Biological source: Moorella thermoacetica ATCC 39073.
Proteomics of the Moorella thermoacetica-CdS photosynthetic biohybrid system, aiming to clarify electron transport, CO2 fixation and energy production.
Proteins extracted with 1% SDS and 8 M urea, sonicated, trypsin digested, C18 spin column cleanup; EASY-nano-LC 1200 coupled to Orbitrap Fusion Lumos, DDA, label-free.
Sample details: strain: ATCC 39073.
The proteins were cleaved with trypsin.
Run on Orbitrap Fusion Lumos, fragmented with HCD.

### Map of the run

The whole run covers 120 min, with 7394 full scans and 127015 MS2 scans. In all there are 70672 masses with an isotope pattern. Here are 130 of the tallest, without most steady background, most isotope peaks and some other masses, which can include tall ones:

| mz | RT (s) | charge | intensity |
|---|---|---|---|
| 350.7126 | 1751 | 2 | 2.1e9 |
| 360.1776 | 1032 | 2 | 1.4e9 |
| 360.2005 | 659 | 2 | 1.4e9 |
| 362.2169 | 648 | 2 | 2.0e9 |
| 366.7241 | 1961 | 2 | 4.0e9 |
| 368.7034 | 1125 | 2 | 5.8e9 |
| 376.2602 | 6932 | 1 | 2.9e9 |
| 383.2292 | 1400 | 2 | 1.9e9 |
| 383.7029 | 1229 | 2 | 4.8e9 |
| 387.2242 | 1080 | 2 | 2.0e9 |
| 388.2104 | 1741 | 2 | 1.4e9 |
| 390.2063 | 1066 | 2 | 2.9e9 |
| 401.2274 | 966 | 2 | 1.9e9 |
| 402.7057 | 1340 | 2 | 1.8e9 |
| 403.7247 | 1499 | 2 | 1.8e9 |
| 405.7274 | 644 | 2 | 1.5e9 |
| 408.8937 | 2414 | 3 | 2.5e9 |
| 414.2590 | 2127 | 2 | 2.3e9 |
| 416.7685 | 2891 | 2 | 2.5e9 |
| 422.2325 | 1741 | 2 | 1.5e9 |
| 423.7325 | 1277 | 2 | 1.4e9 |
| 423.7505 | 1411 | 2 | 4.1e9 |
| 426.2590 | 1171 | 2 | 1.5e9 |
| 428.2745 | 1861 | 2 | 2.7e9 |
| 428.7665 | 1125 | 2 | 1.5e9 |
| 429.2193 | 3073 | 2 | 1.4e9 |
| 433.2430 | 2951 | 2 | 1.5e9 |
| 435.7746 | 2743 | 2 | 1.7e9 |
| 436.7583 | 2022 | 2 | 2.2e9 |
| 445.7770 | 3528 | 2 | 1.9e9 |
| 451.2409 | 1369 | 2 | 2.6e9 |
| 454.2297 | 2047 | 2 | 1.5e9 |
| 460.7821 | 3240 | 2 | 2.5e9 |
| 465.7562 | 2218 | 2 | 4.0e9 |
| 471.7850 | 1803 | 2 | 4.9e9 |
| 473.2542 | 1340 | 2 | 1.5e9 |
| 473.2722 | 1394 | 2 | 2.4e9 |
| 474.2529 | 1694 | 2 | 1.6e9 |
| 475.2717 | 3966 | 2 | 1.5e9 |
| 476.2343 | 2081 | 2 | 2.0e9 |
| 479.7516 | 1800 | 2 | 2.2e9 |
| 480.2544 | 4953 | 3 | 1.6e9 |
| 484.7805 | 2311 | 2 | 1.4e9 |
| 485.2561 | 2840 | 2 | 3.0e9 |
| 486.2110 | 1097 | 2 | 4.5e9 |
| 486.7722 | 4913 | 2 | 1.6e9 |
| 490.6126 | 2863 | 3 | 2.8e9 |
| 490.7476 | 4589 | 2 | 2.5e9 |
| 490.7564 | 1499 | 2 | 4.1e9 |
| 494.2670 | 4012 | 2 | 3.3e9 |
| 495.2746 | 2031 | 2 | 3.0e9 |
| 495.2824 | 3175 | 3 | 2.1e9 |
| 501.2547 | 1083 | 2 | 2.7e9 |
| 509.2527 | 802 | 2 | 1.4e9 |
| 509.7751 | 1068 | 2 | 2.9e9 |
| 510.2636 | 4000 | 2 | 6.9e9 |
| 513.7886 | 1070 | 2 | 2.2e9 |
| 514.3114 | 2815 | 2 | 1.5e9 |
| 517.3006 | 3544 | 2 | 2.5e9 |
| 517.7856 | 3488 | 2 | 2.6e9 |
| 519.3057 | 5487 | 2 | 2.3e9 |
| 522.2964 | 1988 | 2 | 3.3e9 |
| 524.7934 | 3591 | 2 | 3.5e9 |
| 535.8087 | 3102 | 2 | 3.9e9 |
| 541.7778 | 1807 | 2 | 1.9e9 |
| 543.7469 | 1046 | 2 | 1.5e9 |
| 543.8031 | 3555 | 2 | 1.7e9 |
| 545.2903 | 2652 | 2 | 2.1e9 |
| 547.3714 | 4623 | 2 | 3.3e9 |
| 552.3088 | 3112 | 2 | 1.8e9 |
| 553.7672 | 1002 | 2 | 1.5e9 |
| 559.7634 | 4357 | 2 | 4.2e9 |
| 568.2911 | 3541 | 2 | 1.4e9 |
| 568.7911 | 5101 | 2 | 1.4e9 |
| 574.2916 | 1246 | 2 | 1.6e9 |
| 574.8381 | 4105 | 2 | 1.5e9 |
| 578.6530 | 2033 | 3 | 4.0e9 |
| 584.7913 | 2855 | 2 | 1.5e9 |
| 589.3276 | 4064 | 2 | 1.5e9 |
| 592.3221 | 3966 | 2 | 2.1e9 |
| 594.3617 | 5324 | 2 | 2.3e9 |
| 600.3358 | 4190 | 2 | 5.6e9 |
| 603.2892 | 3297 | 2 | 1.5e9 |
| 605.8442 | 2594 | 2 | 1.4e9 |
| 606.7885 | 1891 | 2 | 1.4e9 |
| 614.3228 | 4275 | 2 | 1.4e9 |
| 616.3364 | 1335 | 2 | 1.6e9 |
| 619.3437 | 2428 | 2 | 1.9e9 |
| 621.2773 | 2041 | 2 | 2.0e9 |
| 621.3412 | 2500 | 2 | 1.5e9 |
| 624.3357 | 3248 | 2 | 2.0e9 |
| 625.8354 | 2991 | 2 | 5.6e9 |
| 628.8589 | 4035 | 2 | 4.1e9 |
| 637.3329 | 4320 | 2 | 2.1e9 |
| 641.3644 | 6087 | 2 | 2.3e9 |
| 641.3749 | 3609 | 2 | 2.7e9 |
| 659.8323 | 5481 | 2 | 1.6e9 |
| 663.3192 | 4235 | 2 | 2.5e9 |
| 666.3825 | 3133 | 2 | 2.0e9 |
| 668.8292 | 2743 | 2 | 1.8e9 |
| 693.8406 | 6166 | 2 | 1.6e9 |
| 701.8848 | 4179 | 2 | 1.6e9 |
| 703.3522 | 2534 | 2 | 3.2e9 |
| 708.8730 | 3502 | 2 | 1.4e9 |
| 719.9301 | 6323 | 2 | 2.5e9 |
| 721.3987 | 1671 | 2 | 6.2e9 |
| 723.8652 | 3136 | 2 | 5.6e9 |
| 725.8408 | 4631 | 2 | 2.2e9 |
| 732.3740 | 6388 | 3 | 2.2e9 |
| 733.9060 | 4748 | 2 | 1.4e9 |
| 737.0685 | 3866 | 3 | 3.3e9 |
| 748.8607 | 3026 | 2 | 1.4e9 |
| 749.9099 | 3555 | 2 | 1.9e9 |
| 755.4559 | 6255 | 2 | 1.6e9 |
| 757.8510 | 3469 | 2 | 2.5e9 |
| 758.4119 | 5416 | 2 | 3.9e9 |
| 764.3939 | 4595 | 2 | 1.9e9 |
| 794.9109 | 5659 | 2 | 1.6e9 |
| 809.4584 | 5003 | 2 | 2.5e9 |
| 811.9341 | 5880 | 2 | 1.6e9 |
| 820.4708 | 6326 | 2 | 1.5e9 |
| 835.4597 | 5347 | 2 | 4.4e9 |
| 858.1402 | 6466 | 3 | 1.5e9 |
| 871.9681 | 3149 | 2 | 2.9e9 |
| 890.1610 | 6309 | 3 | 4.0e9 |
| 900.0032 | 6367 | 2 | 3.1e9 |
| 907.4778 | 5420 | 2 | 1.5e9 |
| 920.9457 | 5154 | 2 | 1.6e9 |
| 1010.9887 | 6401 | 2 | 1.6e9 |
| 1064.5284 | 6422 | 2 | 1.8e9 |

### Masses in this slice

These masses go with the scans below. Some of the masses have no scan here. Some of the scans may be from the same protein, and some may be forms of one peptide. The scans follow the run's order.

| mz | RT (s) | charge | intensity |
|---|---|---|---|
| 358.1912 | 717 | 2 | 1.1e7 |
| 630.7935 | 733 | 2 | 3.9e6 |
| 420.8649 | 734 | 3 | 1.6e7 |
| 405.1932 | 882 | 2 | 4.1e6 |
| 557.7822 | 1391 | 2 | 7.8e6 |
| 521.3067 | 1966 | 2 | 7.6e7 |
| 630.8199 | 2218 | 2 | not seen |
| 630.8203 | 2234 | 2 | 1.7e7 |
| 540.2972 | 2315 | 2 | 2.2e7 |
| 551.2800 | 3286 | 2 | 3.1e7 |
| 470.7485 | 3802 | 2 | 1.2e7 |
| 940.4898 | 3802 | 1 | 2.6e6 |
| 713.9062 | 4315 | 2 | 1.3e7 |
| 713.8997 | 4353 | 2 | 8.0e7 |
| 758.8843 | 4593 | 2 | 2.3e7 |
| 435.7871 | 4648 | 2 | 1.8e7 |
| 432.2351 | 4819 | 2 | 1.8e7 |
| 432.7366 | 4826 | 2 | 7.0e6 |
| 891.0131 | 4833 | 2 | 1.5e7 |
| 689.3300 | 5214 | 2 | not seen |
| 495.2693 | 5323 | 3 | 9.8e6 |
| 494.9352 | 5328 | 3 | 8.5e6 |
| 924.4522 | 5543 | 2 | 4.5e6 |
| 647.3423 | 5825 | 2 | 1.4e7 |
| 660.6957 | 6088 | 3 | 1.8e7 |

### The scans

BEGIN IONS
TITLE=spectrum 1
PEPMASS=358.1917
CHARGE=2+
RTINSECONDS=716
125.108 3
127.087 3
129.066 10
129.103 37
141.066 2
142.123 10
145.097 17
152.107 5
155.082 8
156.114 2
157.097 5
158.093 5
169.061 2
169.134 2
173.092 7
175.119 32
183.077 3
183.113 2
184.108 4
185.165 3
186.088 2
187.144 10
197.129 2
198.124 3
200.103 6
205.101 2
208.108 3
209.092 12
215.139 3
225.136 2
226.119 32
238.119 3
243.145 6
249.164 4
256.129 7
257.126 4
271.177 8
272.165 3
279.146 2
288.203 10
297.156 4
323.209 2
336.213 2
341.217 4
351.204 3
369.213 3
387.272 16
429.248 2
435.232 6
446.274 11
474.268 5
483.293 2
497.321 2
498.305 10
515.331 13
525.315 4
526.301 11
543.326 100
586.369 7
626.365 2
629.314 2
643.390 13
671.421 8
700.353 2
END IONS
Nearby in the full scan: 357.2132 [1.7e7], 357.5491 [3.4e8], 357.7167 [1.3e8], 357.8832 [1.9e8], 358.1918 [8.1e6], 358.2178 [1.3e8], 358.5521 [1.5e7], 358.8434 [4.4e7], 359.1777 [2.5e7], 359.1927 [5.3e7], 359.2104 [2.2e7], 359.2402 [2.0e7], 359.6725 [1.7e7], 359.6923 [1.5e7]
Marked peaks: -
Peptide call: none found
Part of the spectrum fits: AGAQVIR [z=2] - b2 129.07, y1 175.12, b3 200.10, y2 288.20, y3 387.27, y4 515.33, y5 586.37, y6 643.39

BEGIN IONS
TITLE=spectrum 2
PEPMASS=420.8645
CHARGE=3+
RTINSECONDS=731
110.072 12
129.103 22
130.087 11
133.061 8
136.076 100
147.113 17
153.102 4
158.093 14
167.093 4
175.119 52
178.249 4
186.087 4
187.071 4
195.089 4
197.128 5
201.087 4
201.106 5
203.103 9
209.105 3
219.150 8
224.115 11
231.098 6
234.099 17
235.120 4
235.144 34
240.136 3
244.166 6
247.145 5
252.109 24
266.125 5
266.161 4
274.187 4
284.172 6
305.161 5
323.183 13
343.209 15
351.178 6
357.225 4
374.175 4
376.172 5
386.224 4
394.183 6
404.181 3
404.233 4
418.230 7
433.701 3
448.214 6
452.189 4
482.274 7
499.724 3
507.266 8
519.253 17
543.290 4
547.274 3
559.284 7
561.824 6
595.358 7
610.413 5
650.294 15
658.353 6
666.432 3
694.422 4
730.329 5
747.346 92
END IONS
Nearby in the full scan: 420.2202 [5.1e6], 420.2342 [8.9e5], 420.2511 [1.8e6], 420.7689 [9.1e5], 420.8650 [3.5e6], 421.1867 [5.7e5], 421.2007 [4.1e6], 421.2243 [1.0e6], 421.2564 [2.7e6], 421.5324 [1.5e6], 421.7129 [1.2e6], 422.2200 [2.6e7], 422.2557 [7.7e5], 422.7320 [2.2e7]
Marked peaks:
  175.12 y1
  448.21 y4
  519.25 y5
  650.29 y6
  747.35 y7
  374.18 y7 2+
  499.72 y10 2+
  158.09 y1-NH3
  433.70 y8-H2O 2+
  235.14 a2
  167.09 GH-CO internal
  195.09 GH internal
  235.12 HP internal
  252.11 GGH internal
  351.18 VGGH internal
  110.07 immonium H
  136.08 immonium Y
Peptide call: YVGGHPMAGSER
Est. probability: 99%

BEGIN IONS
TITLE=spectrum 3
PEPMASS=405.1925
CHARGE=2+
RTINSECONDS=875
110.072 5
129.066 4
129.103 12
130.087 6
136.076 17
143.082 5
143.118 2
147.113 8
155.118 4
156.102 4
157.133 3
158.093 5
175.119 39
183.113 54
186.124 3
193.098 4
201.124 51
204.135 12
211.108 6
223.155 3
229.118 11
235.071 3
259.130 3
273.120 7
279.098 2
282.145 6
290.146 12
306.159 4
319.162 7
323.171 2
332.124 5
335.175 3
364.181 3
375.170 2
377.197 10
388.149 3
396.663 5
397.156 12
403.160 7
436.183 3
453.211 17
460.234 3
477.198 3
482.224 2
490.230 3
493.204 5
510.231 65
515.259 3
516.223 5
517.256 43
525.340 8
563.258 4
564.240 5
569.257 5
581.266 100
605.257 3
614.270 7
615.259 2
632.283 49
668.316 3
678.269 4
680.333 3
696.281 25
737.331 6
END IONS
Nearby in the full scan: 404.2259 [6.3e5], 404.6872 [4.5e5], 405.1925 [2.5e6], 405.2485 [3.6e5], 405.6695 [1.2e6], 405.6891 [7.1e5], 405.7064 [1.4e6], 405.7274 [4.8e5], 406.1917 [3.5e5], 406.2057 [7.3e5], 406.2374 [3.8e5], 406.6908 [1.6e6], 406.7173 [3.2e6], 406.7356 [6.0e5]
Marked peaks:
  175.12 y1
  290.15 y2
  453.21 y3
  510.23 y4
  581.27 y5
  680.33 y6
  229.12 b2
  158.09 y1-NH3
  273.12 y2-NH3
  436.18 y3-NH3
  493.20 y4-NH3
  563.26 y5-H2O
  564.24 y5-NH3
  211.11 b2-H2O
  282.15 b3-H2O
  201.12 a2
  129.07 AG internal
  279.10 YD internal
  136.08 immonium Y
Peptide call: EVAGYDR
Est. probability: 99%

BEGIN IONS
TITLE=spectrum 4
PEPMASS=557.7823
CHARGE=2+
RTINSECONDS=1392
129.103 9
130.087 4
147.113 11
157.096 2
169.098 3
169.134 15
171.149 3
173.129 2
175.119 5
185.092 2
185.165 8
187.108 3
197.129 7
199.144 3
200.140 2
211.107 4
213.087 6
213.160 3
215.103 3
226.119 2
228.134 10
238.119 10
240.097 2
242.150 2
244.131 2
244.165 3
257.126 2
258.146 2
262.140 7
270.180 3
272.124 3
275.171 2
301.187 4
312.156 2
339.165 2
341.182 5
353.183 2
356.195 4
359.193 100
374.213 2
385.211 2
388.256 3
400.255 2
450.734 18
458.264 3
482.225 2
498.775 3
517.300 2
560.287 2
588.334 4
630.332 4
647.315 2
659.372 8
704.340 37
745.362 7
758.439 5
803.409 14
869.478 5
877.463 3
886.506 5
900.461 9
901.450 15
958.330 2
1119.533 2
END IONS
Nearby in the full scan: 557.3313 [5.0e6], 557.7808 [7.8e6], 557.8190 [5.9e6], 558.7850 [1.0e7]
Marked peaks:
  147.11 y1
  244.17 y2
  301.19 y3
  400.26 y4
  560.29 y5
  647.32 y6
  704.34 y7
  803.41 y8
  900.46 y9
  450.73 y9 2+
  215.10 b2
  312.16 b3
  129.10 y1-H2O
  130.09 y1-NH3
  187.11 a2
  226.12 VGS-H2O internal
  244.13 VGS internal
  341.18 PVGS internal
Peptide call: VDPVGSC(cam)VGPK
Est. probability: 99%
Probably mixed in: VQQVAAELQK [z=2] - b2 228.13, y2 275.17, b3 356.20, y3 388.26, y4 517.30, y5 588.33, y6 659.37, y7 758.44, y8 886.51

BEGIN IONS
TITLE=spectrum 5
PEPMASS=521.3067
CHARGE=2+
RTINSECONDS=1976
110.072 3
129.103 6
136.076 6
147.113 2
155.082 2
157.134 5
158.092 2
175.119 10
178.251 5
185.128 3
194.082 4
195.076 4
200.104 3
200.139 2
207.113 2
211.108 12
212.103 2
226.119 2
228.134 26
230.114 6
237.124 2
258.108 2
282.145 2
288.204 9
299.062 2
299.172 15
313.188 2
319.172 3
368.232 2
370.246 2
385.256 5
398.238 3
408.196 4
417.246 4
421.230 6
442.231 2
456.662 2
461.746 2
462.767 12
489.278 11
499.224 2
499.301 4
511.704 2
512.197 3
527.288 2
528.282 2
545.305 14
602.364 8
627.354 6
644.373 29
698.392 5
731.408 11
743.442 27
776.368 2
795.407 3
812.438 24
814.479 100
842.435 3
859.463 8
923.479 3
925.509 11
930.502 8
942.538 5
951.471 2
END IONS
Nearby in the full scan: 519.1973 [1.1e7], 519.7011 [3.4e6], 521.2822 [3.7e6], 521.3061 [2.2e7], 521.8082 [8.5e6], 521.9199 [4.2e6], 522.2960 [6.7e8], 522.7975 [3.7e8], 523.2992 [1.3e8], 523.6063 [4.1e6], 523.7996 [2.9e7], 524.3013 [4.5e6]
Marked peaks:
  175.12 y1
  288.20 y2
  417.25 y3
  545.31 y4
  644.37 y5
  743.44 y6
  814.48 y7
  942.54 y8
  228.13 b2
  299.17 b3
  398.24 b4
  158.09 y1-NH3
  528.28 y4-NH3
  925.51 y8-NH3
  462.77 y8-H2O 2+
  211.11 b2-NH3
  282.15 b3-NH3
  200.14 a2
  370.25 a4
  200.10 QA internal
  230.11 QE-CO internal
  258.11 QE internal
Peptide call: VQAVVQELR
Est. probability: 99%
Probably mixed in: IAQEIGLGSR [z=2] - b2 185.13, b3 313.19, y3 319.17, b4 442.23, y5 489.28, y6 602.36, y7 731.41, y8 859.46, y9 930.50

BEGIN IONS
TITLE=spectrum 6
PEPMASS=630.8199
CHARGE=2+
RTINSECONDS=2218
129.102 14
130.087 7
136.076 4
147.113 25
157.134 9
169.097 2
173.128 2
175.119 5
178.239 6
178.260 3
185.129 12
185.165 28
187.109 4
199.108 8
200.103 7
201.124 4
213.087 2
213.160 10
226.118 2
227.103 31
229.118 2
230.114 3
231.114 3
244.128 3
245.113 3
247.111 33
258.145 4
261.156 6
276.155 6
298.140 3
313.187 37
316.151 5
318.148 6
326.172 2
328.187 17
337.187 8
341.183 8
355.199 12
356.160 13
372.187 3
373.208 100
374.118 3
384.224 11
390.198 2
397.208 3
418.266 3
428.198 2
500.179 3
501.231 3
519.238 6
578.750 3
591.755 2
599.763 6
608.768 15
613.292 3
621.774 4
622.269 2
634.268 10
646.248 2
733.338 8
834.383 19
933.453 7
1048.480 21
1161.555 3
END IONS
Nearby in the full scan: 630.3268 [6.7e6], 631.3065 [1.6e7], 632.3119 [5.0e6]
Marked peaks:
  147.11 y1
  261.16 y2
  390.20 y3
  519.24 y4
  634.27 y5
  733.34 y6
  834.38 y7
  933.45 y8
  1048.48 y9
  1161.56 y10
  213.16 b2
  328.19 b3
  129.10 y1-H2O
  130.09 y1-NH3
  244.13 y2-NH3
  372.19 y3-H2O
  501.23 y4-H2O
  185.17 a2
  298.14 DVT-H2O internal
  316.15 DVT internal
  374.12 DEE internal
Peptide call: VLDVTVDEENK
Est. probability: 99%

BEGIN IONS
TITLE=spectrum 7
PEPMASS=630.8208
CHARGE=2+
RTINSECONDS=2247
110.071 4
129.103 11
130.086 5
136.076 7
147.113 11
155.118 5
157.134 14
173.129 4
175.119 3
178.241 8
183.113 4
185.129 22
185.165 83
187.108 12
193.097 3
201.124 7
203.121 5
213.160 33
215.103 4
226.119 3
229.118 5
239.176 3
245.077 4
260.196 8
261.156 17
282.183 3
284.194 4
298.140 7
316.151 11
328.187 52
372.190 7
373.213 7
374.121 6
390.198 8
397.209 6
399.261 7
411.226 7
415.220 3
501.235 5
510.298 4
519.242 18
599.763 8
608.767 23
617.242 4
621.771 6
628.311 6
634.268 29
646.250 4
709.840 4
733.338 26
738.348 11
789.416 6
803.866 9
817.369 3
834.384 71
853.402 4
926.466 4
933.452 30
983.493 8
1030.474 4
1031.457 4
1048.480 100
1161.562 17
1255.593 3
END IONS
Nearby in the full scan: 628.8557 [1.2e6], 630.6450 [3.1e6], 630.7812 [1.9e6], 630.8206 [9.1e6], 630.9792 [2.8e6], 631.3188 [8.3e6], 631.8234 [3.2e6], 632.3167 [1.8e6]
Same precursor as scan 6 and at about the same time. Shared peaks include that scan's y3, y4, y5, y6, y7, y8, y9 and y10.
Marked peaks:
  147.11 y1
  261.16 y2
  390.20 y3
  519.24 y4
  634.27 y5
  733.34 y6
  834.38 y7
  933.45 y8
  1048.48 y9
  1161.56 y10
  213.16 b2
  328.19 b3
  129.10 y1-H2O
  130.09 y1-NH3
  372.19 y3-H2O
  501.24 y4-H2O
  617.24 y5-NH3
  1030.47 y9-H2O
  1031.46 y9-NH3
  510.30 b5-H2O
  185.17 a2
  173.13 VT-CO internal
  183.11 VT-H2O internal
  187.11 DV-CO internal
  201.12 VT internal
  215.10 DV internal
  229.12 LD internal
  245.08 DE internal
  298.14 DVT-H2O internal
  316.15 DVT internal
  374.12 DEE internal
  415.22 DVTV internal
Peptide call: VLDVTVDEENK
Est. probability: 99%

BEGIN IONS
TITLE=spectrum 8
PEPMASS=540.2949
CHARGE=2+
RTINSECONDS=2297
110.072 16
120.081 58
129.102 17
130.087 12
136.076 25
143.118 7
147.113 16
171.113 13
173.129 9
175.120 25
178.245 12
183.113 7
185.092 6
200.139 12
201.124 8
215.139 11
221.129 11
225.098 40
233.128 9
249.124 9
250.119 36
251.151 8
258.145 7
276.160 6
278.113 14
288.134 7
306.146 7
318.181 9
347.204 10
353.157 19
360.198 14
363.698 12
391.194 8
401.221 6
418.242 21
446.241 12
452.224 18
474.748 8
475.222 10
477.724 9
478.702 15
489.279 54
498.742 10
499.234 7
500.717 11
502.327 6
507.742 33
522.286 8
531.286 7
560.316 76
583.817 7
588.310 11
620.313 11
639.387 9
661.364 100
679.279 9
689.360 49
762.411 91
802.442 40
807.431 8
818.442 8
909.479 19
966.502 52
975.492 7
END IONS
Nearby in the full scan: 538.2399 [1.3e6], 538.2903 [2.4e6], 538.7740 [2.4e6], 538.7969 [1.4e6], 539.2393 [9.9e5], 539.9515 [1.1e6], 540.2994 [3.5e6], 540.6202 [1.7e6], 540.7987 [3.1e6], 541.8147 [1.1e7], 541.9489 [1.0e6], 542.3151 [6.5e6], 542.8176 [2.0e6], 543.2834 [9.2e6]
Marked peaks:
  175.12 y1
  347.20 y3
  418.24 y4
  489.28 y5
  560.32 y6
  661.36 y7
  762.41 y8
  909.48 y9
  966.50 y10
  171.11 b2
  318.18 b3
  446.24 y9-H2O 2+
  474.75 y10-H2O 2+
  401.22 b4-H2O
  143.12 a2
  531.29 precursor-H2O 2+
  221.13 FT-CO internal
  249.12 FT internal
  288.13 GFT-H2O internal
  306.15 GFT internal
  120.08 immonium F
Peptide call: LGFTTAAAATR
Est. probability: 99%
Probably mixed in: SHQVPAMEVHLIEK [z=3] - y1 147.11, b2 225.10, b3 353.16, b4 452.22, y4 502.33, b6 620.31, y5 639.39

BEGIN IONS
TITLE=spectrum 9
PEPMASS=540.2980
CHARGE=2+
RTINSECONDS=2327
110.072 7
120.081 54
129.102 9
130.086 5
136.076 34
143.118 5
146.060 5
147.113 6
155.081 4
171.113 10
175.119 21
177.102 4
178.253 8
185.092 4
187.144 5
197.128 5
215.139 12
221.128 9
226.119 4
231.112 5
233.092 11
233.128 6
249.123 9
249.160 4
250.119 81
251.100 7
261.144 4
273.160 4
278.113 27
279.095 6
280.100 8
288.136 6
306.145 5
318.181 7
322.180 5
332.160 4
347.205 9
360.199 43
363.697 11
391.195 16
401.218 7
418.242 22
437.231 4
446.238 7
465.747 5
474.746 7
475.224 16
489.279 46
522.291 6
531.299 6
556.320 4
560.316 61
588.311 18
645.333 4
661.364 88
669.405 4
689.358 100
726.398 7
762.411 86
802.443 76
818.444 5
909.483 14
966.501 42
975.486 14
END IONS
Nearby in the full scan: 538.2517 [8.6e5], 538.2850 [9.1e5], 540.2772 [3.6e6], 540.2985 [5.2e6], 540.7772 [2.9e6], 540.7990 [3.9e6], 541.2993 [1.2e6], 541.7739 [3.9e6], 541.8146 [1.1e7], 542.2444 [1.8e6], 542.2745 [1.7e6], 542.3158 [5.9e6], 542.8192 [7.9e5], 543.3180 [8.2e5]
Same precursor as scan 8 and at about the same time. The peaks in common include that scan's y3, y4, y5, y6, y7, y8, y9 and y10.
Marked peaks:
  175.12 y1
  347.21 y3
  418.24 y4
  489.28 y5
  560.32 y6
  661.36 y7
  762.41 y8
  909.48 y9
  966.50 y10
  171.11 b2
  318.18 b3
  322.18 y7-H2O 2+
  446.24 y9-H2O 2+
  474.75 y10-H2O 2+
  401.22 b4-H2O
  143.12 a2
  221.13 FT-CO internal
  231.11 FT-H2O internal
  249.12 FT internal
  288.14 GFT-H2O internal
  306.15 GFT internal
  120.08 immonium F
Peptide call: LGFTTAAAATR
Est. probability: 99%
Probably mixed in: NYITIDGQR [z=2] - b2 278.11, y3 360.20, b3 391.20, y4 475.22, y5 588.31, y6 689.36, y7 802.44

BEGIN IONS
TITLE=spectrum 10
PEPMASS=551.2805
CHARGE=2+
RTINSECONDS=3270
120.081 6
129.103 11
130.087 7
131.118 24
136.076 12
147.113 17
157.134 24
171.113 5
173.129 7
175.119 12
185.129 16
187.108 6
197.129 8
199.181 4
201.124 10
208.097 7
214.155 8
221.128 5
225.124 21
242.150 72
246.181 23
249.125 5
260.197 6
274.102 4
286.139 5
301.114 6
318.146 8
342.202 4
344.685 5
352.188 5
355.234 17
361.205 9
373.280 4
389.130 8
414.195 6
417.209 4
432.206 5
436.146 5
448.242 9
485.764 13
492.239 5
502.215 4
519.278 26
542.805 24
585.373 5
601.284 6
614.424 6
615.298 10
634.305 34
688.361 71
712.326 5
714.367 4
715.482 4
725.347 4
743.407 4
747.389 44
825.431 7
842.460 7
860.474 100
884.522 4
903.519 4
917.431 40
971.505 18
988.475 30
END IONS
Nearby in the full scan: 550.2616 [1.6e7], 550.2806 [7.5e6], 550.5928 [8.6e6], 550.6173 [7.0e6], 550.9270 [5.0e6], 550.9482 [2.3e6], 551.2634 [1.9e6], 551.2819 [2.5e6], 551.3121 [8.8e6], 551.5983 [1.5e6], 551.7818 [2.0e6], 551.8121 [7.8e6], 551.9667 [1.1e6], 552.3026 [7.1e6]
Marked peaks:
  175.12 y1
  492.24 y3
  688.36 y5
  344.69 y5 2+
  917.43 y8
  988.48 y9
  185.13 b2
  242.15 b3
  414.20 b5
  157.13 a2
  214.16 a3
  301.11 AGGD internal
Peptide call: IAGGDPVMWR
Est. probability: 99%

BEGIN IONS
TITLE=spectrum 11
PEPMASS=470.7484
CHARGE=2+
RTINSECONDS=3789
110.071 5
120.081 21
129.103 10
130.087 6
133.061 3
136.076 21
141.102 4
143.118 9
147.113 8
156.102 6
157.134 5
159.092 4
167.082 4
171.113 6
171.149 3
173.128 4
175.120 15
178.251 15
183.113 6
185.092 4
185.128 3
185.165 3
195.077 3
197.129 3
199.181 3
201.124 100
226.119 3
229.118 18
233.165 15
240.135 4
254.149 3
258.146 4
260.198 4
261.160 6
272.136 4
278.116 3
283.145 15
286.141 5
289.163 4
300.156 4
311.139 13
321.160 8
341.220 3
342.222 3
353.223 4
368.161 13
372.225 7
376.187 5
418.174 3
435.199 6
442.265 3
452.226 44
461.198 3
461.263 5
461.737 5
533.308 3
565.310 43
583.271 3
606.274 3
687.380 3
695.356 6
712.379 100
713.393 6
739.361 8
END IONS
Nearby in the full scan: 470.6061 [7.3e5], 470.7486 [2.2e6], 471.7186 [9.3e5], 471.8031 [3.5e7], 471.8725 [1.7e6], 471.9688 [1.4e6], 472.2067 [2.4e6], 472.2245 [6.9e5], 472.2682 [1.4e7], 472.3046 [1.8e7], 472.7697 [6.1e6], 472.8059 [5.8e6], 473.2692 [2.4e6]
Marked peaks:
  175.12 y1
  289.16 y2
  452.23 y3
  565.31 y4
  712.38 y5
  229.12 b2
  376.19 b3
  272.14 y2-NH3
  435.20 y3-NH3
  695.36 y5-NH3
  201.12 a2
  233.17 IF-CO internal
  261.16 IF internal
  278.12 YN internal
  120.08 immonium F
  136.08 immonium Y
Peptide call: DIFLYNR
Est. probability: 99%

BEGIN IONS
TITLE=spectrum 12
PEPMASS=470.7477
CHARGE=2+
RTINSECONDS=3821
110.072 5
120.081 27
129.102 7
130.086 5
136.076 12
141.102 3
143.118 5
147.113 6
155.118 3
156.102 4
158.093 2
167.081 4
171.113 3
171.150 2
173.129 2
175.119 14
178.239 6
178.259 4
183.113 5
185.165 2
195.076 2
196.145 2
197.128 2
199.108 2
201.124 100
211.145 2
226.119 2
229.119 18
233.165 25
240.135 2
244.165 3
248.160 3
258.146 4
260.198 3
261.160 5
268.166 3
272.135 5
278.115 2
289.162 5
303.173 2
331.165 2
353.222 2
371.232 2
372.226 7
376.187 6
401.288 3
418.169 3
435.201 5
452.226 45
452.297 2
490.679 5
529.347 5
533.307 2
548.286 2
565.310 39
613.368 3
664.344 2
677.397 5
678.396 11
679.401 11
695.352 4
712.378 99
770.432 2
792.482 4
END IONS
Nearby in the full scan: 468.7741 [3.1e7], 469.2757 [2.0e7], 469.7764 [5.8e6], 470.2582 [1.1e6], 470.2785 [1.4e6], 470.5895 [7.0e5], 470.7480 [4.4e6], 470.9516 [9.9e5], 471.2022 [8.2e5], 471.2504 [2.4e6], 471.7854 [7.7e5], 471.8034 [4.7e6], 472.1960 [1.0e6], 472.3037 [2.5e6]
The same precursor as scan 11. Recurring here: scan 11's b2, b3, y1, y2, y3, y4 and y5.
Marked peaks:
  175.12 y1
  289.16 y2
  452.23 y3
  565.31 y4
  712.38 y5
  229.12 b2
  376.19 b3
  158.09 y1-NH3
  272.14 y2-NH3
  435.20 y3-NH3
  548.29 y4-NH3
  695.35 y5-NH3
  201.12 a2
  233.17 IF-CO internal
  261.16 IF internal
  278.12 YN internal
  120.08 immonium F
  136.08 immonium Y
Peptide call: DIFLYNR
Est. probability: 99%

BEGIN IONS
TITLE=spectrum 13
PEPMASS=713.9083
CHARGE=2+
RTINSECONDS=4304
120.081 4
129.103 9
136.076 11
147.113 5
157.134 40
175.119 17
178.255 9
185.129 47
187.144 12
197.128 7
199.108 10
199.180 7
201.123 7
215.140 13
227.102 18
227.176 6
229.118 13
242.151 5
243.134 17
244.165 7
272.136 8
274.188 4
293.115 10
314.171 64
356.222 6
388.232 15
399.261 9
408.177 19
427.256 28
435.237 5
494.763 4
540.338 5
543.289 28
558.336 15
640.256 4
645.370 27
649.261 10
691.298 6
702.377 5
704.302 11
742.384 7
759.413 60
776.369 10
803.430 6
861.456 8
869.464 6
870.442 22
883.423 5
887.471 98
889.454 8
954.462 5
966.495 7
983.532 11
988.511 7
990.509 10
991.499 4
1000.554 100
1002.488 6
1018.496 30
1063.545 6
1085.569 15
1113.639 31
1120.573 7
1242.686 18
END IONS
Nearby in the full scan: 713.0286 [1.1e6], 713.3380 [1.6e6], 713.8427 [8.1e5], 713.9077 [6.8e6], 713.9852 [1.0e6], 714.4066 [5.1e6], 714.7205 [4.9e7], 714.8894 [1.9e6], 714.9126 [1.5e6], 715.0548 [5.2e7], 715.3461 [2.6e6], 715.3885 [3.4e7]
Marked peaks:
  175.12 y1
  274.19 y2
  388.23 y3
  558.34 y5
  645.37 y6
  759.41 y7
  887.47 y8
  1000.55 y9
  1113.64 y10
  1242.69 y11
  185.13 b2
  314.17 b3
  427.26 b4
  540.34 b5
  742.38 y7-NH3
  870.44 y8-NH3
  435.24 y8-H2O 2+
  983.53 y9-NH3
  157.13 a2
  399.26 a4
  199.18 IL-CO internal
  215.14 LE-CO internal
  227.18 IL internal
  242.15 LQ internal
  243.13 LE internal
  356.22 LEI internal
Peptide call: ALEILQNSGINVR
Est. probability: 99%
Probably mixed in: VEVKPEVQLGPYTGLEVER [z=3] - b2 229.12, y6 702.38, y7 803.43, y8 966.50, y9 1063.55

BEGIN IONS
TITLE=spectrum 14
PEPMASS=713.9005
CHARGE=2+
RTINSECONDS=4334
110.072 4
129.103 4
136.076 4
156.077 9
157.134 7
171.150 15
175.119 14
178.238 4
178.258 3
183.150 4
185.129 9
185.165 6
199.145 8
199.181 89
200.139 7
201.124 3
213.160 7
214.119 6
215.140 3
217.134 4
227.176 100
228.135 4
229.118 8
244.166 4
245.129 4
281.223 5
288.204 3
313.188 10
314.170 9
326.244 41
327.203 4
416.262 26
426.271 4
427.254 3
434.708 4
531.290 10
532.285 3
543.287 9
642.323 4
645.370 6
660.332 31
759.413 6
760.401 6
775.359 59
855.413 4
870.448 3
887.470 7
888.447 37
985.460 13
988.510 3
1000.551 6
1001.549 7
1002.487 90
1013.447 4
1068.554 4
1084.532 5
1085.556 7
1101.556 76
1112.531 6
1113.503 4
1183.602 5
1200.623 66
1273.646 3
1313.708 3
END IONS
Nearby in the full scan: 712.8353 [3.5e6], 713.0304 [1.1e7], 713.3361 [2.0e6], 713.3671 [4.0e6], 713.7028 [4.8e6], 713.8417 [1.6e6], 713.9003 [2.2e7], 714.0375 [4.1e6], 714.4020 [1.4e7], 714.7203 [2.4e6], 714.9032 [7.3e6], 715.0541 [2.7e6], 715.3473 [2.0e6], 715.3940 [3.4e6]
The same precursor as scan 13 and at about the same time. Recurring here: that scan's b2, b3, b4, y1, y6, y7, y8 and y9.
Marked peaks:
  175.12 y1
  645.37 y6
  759.41 y7
  887.47 y8
  1000.55 y9
  185.13 b2
  314.17 b3
  427.25 b4
  870.45 y8-NH3
  157.13 a2
  1001.55 y9 isotope
Peptide call: ALEILQNSGINVR
Est. probability: 90%

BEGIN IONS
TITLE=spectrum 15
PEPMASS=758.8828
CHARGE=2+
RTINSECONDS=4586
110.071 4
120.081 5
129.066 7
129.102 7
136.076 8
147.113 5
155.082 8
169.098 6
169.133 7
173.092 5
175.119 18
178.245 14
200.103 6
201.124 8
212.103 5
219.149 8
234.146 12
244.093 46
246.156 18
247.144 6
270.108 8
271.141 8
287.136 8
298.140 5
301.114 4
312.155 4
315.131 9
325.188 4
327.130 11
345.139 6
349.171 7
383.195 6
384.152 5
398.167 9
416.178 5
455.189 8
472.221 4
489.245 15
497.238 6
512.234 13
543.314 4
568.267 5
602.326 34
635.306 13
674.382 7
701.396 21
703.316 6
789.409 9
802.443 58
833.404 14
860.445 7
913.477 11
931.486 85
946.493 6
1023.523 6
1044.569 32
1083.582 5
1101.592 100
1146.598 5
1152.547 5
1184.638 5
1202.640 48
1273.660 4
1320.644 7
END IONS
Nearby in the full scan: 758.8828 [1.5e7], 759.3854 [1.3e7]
Marked peaks:
  175.12 y1
  246.16 y2
  489.25 y4
  602.33 y5
  701.40 y6
  802.44 y7
  931.49 y8
  1044.57 y9
  1101.59 y10
  1202.64 y11
  129.07 b2
  244.09 b3
  315.13 b4
  416.18 b5
  472.22 y4-NH3
  913.48 y8-H2O
  1083.58 y10-H2O
  1184.64 y11-H2O
  398.17 b5-H2O
  455.19 b6-H2O
  568.27 b7-H2O
  287.14 a4
  155.08 AT-H2O internal
  173.09 AT internal
  201.12 TV internal
  345.14 GDAT internal
Peptide call: AGDATGLETVLNEAR
Est. probability: 99%
Probably mixed in: GAAAVTVIPTPFDEK [z=2] - y1 147.11, b3 200.10, b4 271.14, y5 635.31, y7 833.40, y8 946.49

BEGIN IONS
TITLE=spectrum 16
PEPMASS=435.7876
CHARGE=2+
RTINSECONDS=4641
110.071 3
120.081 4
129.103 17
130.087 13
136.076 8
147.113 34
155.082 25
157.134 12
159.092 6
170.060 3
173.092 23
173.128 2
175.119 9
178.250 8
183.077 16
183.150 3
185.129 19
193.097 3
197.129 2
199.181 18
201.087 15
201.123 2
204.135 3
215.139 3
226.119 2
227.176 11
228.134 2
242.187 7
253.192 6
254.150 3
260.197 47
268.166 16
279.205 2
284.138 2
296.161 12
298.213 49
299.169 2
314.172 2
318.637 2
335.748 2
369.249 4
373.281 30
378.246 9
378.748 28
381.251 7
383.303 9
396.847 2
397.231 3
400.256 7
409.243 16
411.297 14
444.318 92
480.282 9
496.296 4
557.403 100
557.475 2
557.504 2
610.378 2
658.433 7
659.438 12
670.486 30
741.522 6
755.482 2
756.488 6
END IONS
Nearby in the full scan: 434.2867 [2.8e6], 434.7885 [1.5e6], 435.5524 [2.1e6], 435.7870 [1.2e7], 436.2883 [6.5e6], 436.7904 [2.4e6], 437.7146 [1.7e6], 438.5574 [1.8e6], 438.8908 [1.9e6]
Marked peaks:
  147.11 y1
  260.20 y2
  373.28 y3
  444.32 y4
  557.40 y5
  279.21 y5 2+
  670.49 y6
  335.75 y6 2+
  741.52 y7
  201.09 b2
  314.17 b3
  129.10 y1-H2O
  130.09 y1-NH3
  242.19 y2-H2O
  183.08 b2-H2O
  296.16 b3-H2O
  409.24 b4-H2O
  480.28 b5-H2O
  173.09 a2
  157.13 AI-CO internal
  185.13 AI internal
  199.18 IL-CO internal
  227.18 IL internal
  298.21 AIL internal
  369.25 AILA internal
  411.30 ILAL internal
Peptide call: EAILALLK
Est. probability: 99%

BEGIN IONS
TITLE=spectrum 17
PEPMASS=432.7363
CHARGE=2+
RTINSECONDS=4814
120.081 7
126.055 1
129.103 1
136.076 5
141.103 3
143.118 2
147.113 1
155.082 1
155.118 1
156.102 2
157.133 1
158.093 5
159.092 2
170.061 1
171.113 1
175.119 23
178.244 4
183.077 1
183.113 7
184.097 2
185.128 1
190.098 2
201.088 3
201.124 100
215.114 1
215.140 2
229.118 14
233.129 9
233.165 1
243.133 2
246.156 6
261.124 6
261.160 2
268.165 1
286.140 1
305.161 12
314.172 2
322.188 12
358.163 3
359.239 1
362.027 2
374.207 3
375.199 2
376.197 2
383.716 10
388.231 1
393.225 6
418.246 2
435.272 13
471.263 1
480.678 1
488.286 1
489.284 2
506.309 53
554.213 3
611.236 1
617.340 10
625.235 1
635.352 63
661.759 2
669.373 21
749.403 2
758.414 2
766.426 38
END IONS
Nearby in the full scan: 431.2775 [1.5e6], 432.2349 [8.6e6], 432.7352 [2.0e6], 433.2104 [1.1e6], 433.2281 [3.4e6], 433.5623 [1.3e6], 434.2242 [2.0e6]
Marked peaks:
  175.12 y1
  322.19 y2
  435.27 y3
  506.31 y4
  635.35 y5
  229.12 b2
  358.16 b3
  158.09 y1-NH3
  305.16 y2-NH3
  418.25 y3-NH3
  489.28 y4-NH3
  617.34 y5-H2O
  201.12 a2
  157.13 AI-CO internal
  183.08 EA-H2O internal
  185.13 AI internal
  201.09 EA internal
  215.14 LE-CO internal
  233.17 IF-CO internal
  243.13 LE internal
  261.16 IF internal
  314.17 LEA internal
  120.08 immonium F
Peptide call: DLEAIFR isolated at M+1
Est. probability: 99%

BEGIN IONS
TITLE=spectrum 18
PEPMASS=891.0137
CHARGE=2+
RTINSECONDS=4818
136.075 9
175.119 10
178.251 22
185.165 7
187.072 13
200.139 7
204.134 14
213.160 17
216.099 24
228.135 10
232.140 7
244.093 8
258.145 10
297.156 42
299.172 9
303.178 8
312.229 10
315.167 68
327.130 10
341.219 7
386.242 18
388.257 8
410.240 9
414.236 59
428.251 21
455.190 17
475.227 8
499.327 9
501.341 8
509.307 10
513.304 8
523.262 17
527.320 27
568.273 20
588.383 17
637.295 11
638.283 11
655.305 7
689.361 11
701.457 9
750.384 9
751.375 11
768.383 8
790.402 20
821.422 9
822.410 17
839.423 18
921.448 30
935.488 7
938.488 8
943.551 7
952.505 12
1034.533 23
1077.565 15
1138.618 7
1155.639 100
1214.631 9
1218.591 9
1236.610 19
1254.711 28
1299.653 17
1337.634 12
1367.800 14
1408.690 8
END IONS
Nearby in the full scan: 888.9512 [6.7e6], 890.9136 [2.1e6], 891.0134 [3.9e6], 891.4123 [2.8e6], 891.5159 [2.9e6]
Marked peaks:
  204.13 y2
  388.26 y4
  501.34 y5
  701.46 y7
  943.55 y9
  1155.64 y11
  1254.71 y12
  1367.80 y13
  315.17 b3
  414.24 b4
  527.32 b5
  952.51 b9
  1138.62 y11-NH3
  297.16 b3-H2O
  509.31 b5-H2O
  935.49 b9-NH3
  386.24 a4
  499.33 a5
  185.17 VI-CO internal
  200.14 QV-CO internal
  213.16 VI internal
  216.10 SQ internal
  228.14 QV internal
  312.23 VIV internal
  327.13 PDN internal
  341.22 QVI internal
  428.25 SQVI internal
  455.19 PDNQ internal
  568.27 PDNQL internal
  655.31 PDNQLS internal
Peptide call: VSQVIVPDNQLSLAIGK
Est. probability: 99%

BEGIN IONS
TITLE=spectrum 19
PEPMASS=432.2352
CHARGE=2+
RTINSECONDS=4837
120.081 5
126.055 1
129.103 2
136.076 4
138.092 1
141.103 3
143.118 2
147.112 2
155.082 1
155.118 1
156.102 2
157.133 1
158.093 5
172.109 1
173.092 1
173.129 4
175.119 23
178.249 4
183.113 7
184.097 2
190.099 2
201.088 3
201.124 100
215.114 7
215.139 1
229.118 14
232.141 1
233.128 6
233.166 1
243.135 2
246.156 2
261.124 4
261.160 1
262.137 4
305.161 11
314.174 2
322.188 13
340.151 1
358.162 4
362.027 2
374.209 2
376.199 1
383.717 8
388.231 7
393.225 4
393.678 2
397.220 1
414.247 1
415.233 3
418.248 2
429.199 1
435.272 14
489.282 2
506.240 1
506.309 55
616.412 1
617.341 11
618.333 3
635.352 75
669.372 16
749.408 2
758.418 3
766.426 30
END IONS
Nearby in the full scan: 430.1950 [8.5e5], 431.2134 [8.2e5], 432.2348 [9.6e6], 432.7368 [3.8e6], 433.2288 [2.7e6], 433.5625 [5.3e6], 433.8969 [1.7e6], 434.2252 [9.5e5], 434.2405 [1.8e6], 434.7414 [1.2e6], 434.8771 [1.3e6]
Marked peaks:
  175.12 y1
  322.19 y2
  435.27 y3
  506.31 y4
  635.35 y5
  229.12 b2
  358.16 b3
  429.20 b4
  158.09 y1-NH3
  305.16 y2-NH3
  418.25 y3-NH3
  489.28 y4-NH3
  617.34 y5-H2O
  340.15 b3-H2O
  201.12 a2
  173.09 EA-CO internal
  201.09 EA internal
  215.14 LE-CO internal
  233.17 IF-CO internal
  243.14 LE internal
  261.16 IF internal
  314.17 LEA internal
  120.08 immonium F
Peptide call: DLEAIFR
Est. probability: 99%

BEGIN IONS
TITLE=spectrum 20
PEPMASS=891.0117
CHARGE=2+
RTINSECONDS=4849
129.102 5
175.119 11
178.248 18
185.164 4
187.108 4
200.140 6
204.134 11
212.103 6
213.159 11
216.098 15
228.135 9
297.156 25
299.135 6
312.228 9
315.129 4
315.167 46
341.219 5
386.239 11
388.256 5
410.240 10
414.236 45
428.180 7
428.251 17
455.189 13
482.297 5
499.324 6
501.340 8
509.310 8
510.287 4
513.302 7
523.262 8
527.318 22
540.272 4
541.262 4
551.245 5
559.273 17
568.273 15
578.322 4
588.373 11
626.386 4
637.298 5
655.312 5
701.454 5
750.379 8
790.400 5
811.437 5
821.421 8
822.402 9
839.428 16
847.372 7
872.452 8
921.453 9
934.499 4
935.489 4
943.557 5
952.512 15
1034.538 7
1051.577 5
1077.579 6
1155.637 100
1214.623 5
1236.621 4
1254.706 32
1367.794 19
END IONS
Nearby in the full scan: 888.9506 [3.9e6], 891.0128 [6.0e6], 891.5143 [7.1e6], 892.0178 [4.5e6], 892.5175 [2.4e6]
The same precursor as scan 18. Shared peaks include that scan's y2, y4, y5, y7, y9, y11, y12 and y13.
Marked peaks:
  204.13 y2
  388.26 y4
  501.34 y5
  588.37 y6
  701.45 y7
  943.56 y9
  1155.64 y11
  578.32 y11 2+
  1254.71 y12
  1367.79 y13
  187.11 b2
  315.17 b3
  414.24 b4
  527.32 b5
  626.39 b6
  952.51 b9
  129.10 y1-H2O
  297.16 b3-H2O
  509.31 b5-H2O
  510.29 b5-NH3
  934.50 b9-H2O
  935.49 b9-NH3
  386.24 a4
  499.32 a5
  185.16 VI-CO internal
  200.14 QV-CO internal
  213.16 VI internal
  216.10 SQ internal
  228.14 QV internal
  312.23 VIV internal
  341.22 QVI internal
  428.25 SQVI internal
  455.19 PDNQ internal
  568.27 PDNQL internal
Peptide call: VSQVIVPDNQLSLAIGK
Est. probability: 99%

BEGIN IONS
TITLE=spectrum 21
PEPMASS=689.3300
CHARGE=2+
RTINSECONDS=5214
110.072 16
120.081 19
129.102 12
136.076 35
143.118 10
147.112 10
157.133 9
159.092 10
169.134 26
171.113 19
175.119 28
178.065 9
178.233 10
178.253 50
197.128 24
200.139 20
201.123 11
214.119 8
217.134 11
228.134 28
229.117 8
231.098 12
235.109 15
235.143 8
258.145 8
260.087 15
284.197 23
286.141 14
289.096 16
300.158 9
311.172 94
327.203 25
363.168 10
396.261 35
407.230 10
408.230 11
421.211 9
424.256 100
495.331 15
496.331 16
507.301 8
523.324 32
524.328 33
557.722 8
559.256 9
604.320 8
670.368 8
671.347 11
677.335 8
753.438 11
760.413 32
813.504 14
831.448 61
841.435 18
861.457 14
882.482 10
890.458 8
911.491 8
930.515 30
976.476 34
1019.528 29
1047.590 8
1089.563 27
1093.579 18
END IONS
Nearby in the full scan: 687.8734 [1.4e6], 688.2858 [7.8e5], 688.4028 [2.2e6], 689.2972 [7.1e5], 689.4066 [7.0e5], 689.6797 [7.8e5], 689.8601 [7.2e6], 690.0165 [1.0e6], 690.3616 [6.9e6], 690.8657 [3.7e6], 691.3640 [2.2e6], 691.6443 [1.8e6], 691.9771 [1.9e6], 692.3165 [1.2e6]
Marked peaks:
  175.12 y1
  677.34 y5
  861.46 y7
  976.48 y8
  1089.56 y9
  289.10 b2
Peptide call: C(cam)QIDALEEMIR
Est. probability: 90%
Probably mixed in: DGIYVAGVFQGPR [z=2] - b3 286.14, y5 604.32, y7 760.41, y8 831.45, y9 930.52, y10 1093.58

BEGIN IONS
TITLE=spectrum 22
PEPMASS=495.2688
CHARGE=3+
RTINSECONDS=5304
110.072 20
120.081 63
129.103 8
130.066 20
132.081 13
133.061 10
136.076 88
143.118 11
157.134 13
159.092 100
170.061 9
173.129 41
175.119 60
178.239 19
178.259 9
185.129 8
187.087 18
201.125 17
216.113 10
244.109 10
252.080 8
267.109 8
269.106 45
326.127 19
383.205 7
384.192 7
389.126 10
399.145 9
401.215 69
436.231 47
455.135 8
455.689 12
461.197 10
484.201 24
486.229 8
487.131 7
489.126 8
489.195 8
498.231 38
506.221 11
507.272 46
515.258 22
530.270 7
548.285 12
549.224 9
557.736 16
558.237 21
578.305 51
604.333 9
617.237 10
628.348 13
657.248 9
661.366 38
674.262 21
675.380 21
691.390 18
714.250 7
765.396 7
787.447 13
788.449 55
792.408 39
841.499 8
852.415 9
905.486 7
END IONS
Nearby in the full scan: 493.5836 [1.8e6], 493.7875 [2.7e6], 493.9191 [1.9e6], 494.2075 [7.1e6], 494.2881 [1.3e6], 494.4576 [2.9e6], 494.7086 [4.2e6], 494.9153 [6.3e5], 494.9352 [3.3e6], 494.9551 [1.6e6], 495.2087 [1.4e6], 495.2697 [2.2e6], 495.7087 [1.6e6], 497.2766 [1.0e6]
Marked peaks:
  175.12 y1
  436.23 y4
  507.27 y5
  578.31 y6
  691.39 y7
  267.11 b2
  548.29 b5
  661.37 b6
  792.41 b7
  905.49 b8
  530.27 b5-H2O
  110.07 immonium H
  120.08 immonium F
Peptide call: EHPLALMLAAGGFR isolated at M+1
Est. probability: 99%

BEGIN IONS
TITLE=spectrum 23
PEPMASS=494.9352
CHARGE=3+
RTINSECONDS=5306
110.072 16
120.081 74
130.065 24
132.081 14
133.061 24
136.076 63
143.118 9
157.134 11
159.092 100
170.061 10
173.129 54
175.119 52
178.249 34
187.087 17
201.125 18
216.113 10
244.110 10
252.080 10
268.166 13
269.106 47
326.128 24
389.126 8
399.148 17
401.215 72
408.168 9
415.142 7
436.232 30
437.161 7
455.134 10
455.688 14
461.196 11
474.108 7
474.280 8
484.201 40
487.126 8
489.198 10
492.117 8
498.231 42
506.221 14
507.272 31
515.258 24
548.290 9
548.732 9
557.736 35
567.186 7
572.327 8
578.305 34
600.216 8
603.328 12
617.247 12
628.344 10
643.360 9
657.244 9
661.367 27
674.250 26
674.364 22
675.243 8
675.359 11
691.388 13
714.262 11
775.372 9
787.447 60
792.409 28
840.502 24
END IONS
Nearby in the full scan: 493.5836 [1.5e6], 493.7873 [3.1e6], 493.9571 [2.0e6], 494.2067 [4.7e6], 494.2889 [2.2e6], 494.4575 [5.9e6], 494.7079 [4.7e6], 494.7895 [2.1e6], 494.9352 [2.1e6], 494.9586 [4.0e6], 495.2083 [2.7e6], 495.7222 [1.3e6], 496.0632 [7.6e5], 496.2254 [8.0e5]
Marked peaks:
  175.12 y1
  436.23 y4
  507.27 y5
  578.31 y6
  691.39 y7
  548.29 b5
  661.37 b6
  792.41 b7
  674.36 y7-NH3
  643.36 b6-H2O
  110.07 immonium H
  120.08 immonium F
Peptide call: EHPLALMLAAGGFR
Est. probability: 99%

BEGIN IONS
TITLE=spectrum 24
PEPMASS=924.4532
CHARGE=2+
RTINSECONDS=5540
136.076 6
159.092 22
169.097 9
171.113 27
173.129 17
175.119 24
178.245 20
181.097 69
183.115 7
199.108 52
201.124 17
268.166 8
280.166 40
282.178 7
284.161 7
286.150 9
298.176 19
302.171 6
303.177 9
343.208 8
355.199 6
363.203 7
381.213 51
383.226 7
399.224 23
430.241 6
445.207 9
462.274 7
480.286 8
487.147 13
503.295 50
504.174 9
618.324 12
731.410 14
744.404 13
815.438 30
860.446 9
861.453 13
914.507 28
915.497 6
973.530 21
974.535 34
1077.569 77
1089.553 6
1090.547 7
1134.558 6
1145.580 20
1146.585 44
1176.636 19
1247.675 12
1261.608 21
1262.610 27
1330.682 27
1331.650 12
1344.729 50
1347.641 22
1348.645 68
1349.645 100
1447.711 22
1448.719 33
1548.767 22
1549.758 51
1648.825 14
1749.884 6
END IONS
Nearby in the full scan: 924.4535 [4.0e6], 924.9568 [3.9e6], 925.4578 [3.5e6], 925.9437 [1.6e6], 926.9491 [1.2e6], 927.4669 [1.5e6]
Marked peaks:
  175.12 y1
  343.21 y3
  430.24 y4
  744.40 y7
  815.44 y8
  914.51 y9
  1077.57 y10
  1176.64 y11
  1247.68 y12
  1344.73 y13
  504.17 b4
  268.17 PAV internal
  280.17 LSP-H2O internal
  298.18 LSP internal
  136.08 immonium Y
  159.09 immonium W
Peptide call: WSDDPAVYVANSLSPAR
Est. probability: 99%

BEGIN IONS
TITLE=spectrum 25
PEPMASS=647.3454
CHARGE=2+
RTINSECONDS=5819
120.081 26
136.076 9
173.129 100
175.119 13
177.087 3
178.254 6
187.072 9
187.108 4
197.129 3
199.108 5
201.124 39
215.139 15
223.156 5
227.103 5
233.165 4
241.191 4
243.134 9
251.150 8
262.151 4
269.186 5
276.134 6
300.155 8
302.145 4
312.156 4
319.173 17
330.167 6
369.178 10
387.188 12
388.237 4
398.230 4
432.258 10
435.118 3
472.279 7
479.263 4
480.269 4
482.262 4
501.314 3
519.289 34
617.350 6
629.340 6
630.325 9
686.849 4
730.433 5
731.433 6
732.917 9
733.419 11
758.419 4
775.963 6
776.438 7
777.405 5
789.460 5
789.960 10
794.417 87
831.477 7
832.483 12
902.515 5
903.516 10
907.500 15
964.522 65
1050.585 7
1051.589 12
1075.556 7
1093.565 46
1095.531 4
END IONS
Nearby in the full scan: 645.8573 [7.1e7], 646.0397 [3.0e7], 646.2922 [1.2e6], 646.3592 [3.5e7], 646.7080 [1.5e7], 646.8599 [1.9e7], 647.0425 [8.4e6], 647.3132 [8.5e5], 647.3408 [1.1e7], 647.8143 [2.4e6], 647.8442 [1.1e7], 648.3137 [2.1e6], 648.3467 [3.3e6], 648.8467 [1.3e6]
Marked peaks:
  175.12 y1
  262.15 y2
  319.17 y3
  432.26 y4
  519.29 y5
  794.42 y7
  907.50 y8
  964.52 y9
  1093.57 y10
  201.12 b2
  330.17 b3
  387.19 b4
  302.15 y3-NH3
  630.33 y6-NH3
  1075.56 y10-H2O
  312.16 b3-H2O
  369.18 b4-H2O
  482.26 b5-H2O
  173.13 a2
  187.07 EG internal
  215.14 LE-CO internal
  243.13 LE internal
  276.13 FQ internal
  300.16 LEG internal
  120.08 immonium F
Peptide call: SLEGLFQSLGSR
Est. probability: 99%

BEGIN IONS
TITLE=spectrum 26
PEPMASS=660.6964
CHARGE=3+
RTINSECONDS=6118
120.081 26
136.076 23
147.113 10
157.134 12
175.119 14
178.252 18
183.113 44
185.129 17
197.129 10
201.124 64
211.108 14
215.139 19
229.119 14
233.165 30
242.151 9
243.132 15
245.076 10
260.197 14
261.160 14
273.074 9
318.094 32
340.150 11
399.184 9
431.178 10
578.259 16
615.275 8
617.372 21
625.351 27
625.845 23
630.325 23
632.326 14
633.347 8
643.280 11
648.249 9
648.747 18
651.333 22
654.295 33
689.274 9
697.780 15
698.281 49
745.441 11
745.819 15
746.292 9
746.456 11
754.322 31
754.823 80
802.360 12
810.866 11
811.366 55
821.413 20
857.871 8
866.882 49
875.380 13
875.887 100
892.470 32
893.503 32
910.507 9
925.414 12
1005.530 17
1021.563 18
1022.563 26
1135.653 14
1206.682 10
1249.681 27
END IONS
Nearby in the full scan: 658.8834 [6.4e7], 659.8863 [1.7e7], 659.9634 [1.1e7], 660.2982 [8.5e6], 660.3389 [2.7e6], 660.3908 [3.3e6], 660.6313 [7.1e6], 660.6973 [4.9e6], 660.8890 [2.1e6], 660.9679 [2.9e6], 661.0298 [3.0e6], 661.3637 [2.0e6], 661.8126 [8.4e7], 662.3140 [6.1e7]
Marked peaks:
  147.11 y1
  260.20 y2
  910.51 y8
  1249.68 y11
  625.35 y11 2+
  261.16 b2
  632.33 b5
  233.17 a2
  120.08 immonium F
Peptide call: LFELEVPEIHDGIVEIK
Est. probability: 90%

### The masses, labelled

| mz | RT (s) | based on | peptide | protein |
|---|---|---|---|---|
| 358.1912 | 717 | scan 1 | unassigned | - |
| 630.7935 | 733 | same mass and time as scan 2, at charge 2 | YVGGHPMAGSER | Prephenate dehydrogenase (Q2RIU3) |
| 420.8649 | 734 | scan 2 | YVGGHPMAGSER | Prephenate dehydrogenase (Q2RIU3) |
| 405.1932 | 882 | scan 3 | EVAGYDR | Prephenate dehydrogenase (Q2RIU3) |
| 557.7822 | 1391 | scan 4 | VDPVGSC(cam)VGPK | nusA |
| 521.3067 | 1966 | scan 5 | VQAVVQELR | nusA |
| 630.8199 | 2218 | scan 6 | VLDVTVDEENK | nusA |
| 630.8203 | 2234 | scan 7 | VLDVTVDEENK | nusA |
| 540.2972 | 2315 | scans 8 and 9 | LGFTTAAAATR | Prephenate dehydrogenase (Q2RIU3) |
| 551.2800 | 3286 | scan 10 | IAGGDPVMWR | Prephenate dehydrogenase (Q2RIU3) |
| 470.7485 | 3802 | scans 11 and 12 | DIFLYNR | Prephenate dehydrogenase (Q2RIU3) |
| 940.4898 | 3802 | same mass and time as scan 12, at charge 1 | DIFLYNR | Prephenate dehydrogenase (Q2RIU3) |
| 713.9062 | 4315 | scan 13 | ALEILQNSGINVR | Prephenate dehydrogenase (Q2RIU3) |
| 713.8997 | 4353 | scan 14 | ALEILQNSGINVR | Prephenate dehydrogenase (Q2RIU3) |
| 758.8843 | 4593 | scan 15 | AGDATGLETVLNEAR | Prephenate dehydrogenase (Q2RIU3) |
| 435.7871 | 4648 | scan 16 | EAILALLK | Prephenate dehydrogenase (Q2RIU3) |
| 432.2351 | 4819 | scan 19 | DLEAIFR | Prephenate dehydrogenase (Q2RIU3) |
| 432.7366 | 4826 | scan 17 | DLEAIFR isolated at M+1 | Prephenate dehydrogenase (Q2RIU3) |
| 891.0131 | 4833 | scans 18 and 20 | VSQVIVPDNQLSLAIGK | nusA |
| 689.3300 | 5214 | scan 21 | C(cam)QIDALEEMIR | Prephenate dehydrogenase (Q2RIU3) |
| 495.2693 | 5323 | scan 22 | EHPLALMLAAGGFR isolated at M+1 | Prephenate dehydrogenase (Q2RIU3) |
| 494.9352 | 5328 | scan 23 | EHPLALMLAAGGFR | Prephenate dehydrogenase (Q2RIU3) |
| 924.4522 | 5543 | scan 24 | WSDDPAVYVANSLSPAR | nusA |
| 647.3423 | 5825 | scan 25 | SLEGLFQSLGSR | Prephenate dehydrogenase (Q2RIU3) |
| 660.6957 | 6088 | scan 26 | LFELEVPEIHDGIVEIK | nusA |

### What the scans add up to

- Scans 2, 3, 8, 9, 10, 11, 12, 13, 14, 15, 16, 17, 19, 21, 22, 23 and 25: 12 peptides of Prephenate dehydrogenase (Moth_1333, Q2RIU3). These scans cover residues 36-42, 112-118, 123-134, 165-176, 213-226, 231-255, 259-284 and 347-370 of its 375 residues.
- Scans 4, 5, 6, 7, 18, 20, 24 and 26: 6 peptides of Transcription termination/antitermination protein NusA (nusA, Q2RJM8). These scans cover residues 207-223, 244-254, 258-266 and 275-319 of its 362 residues.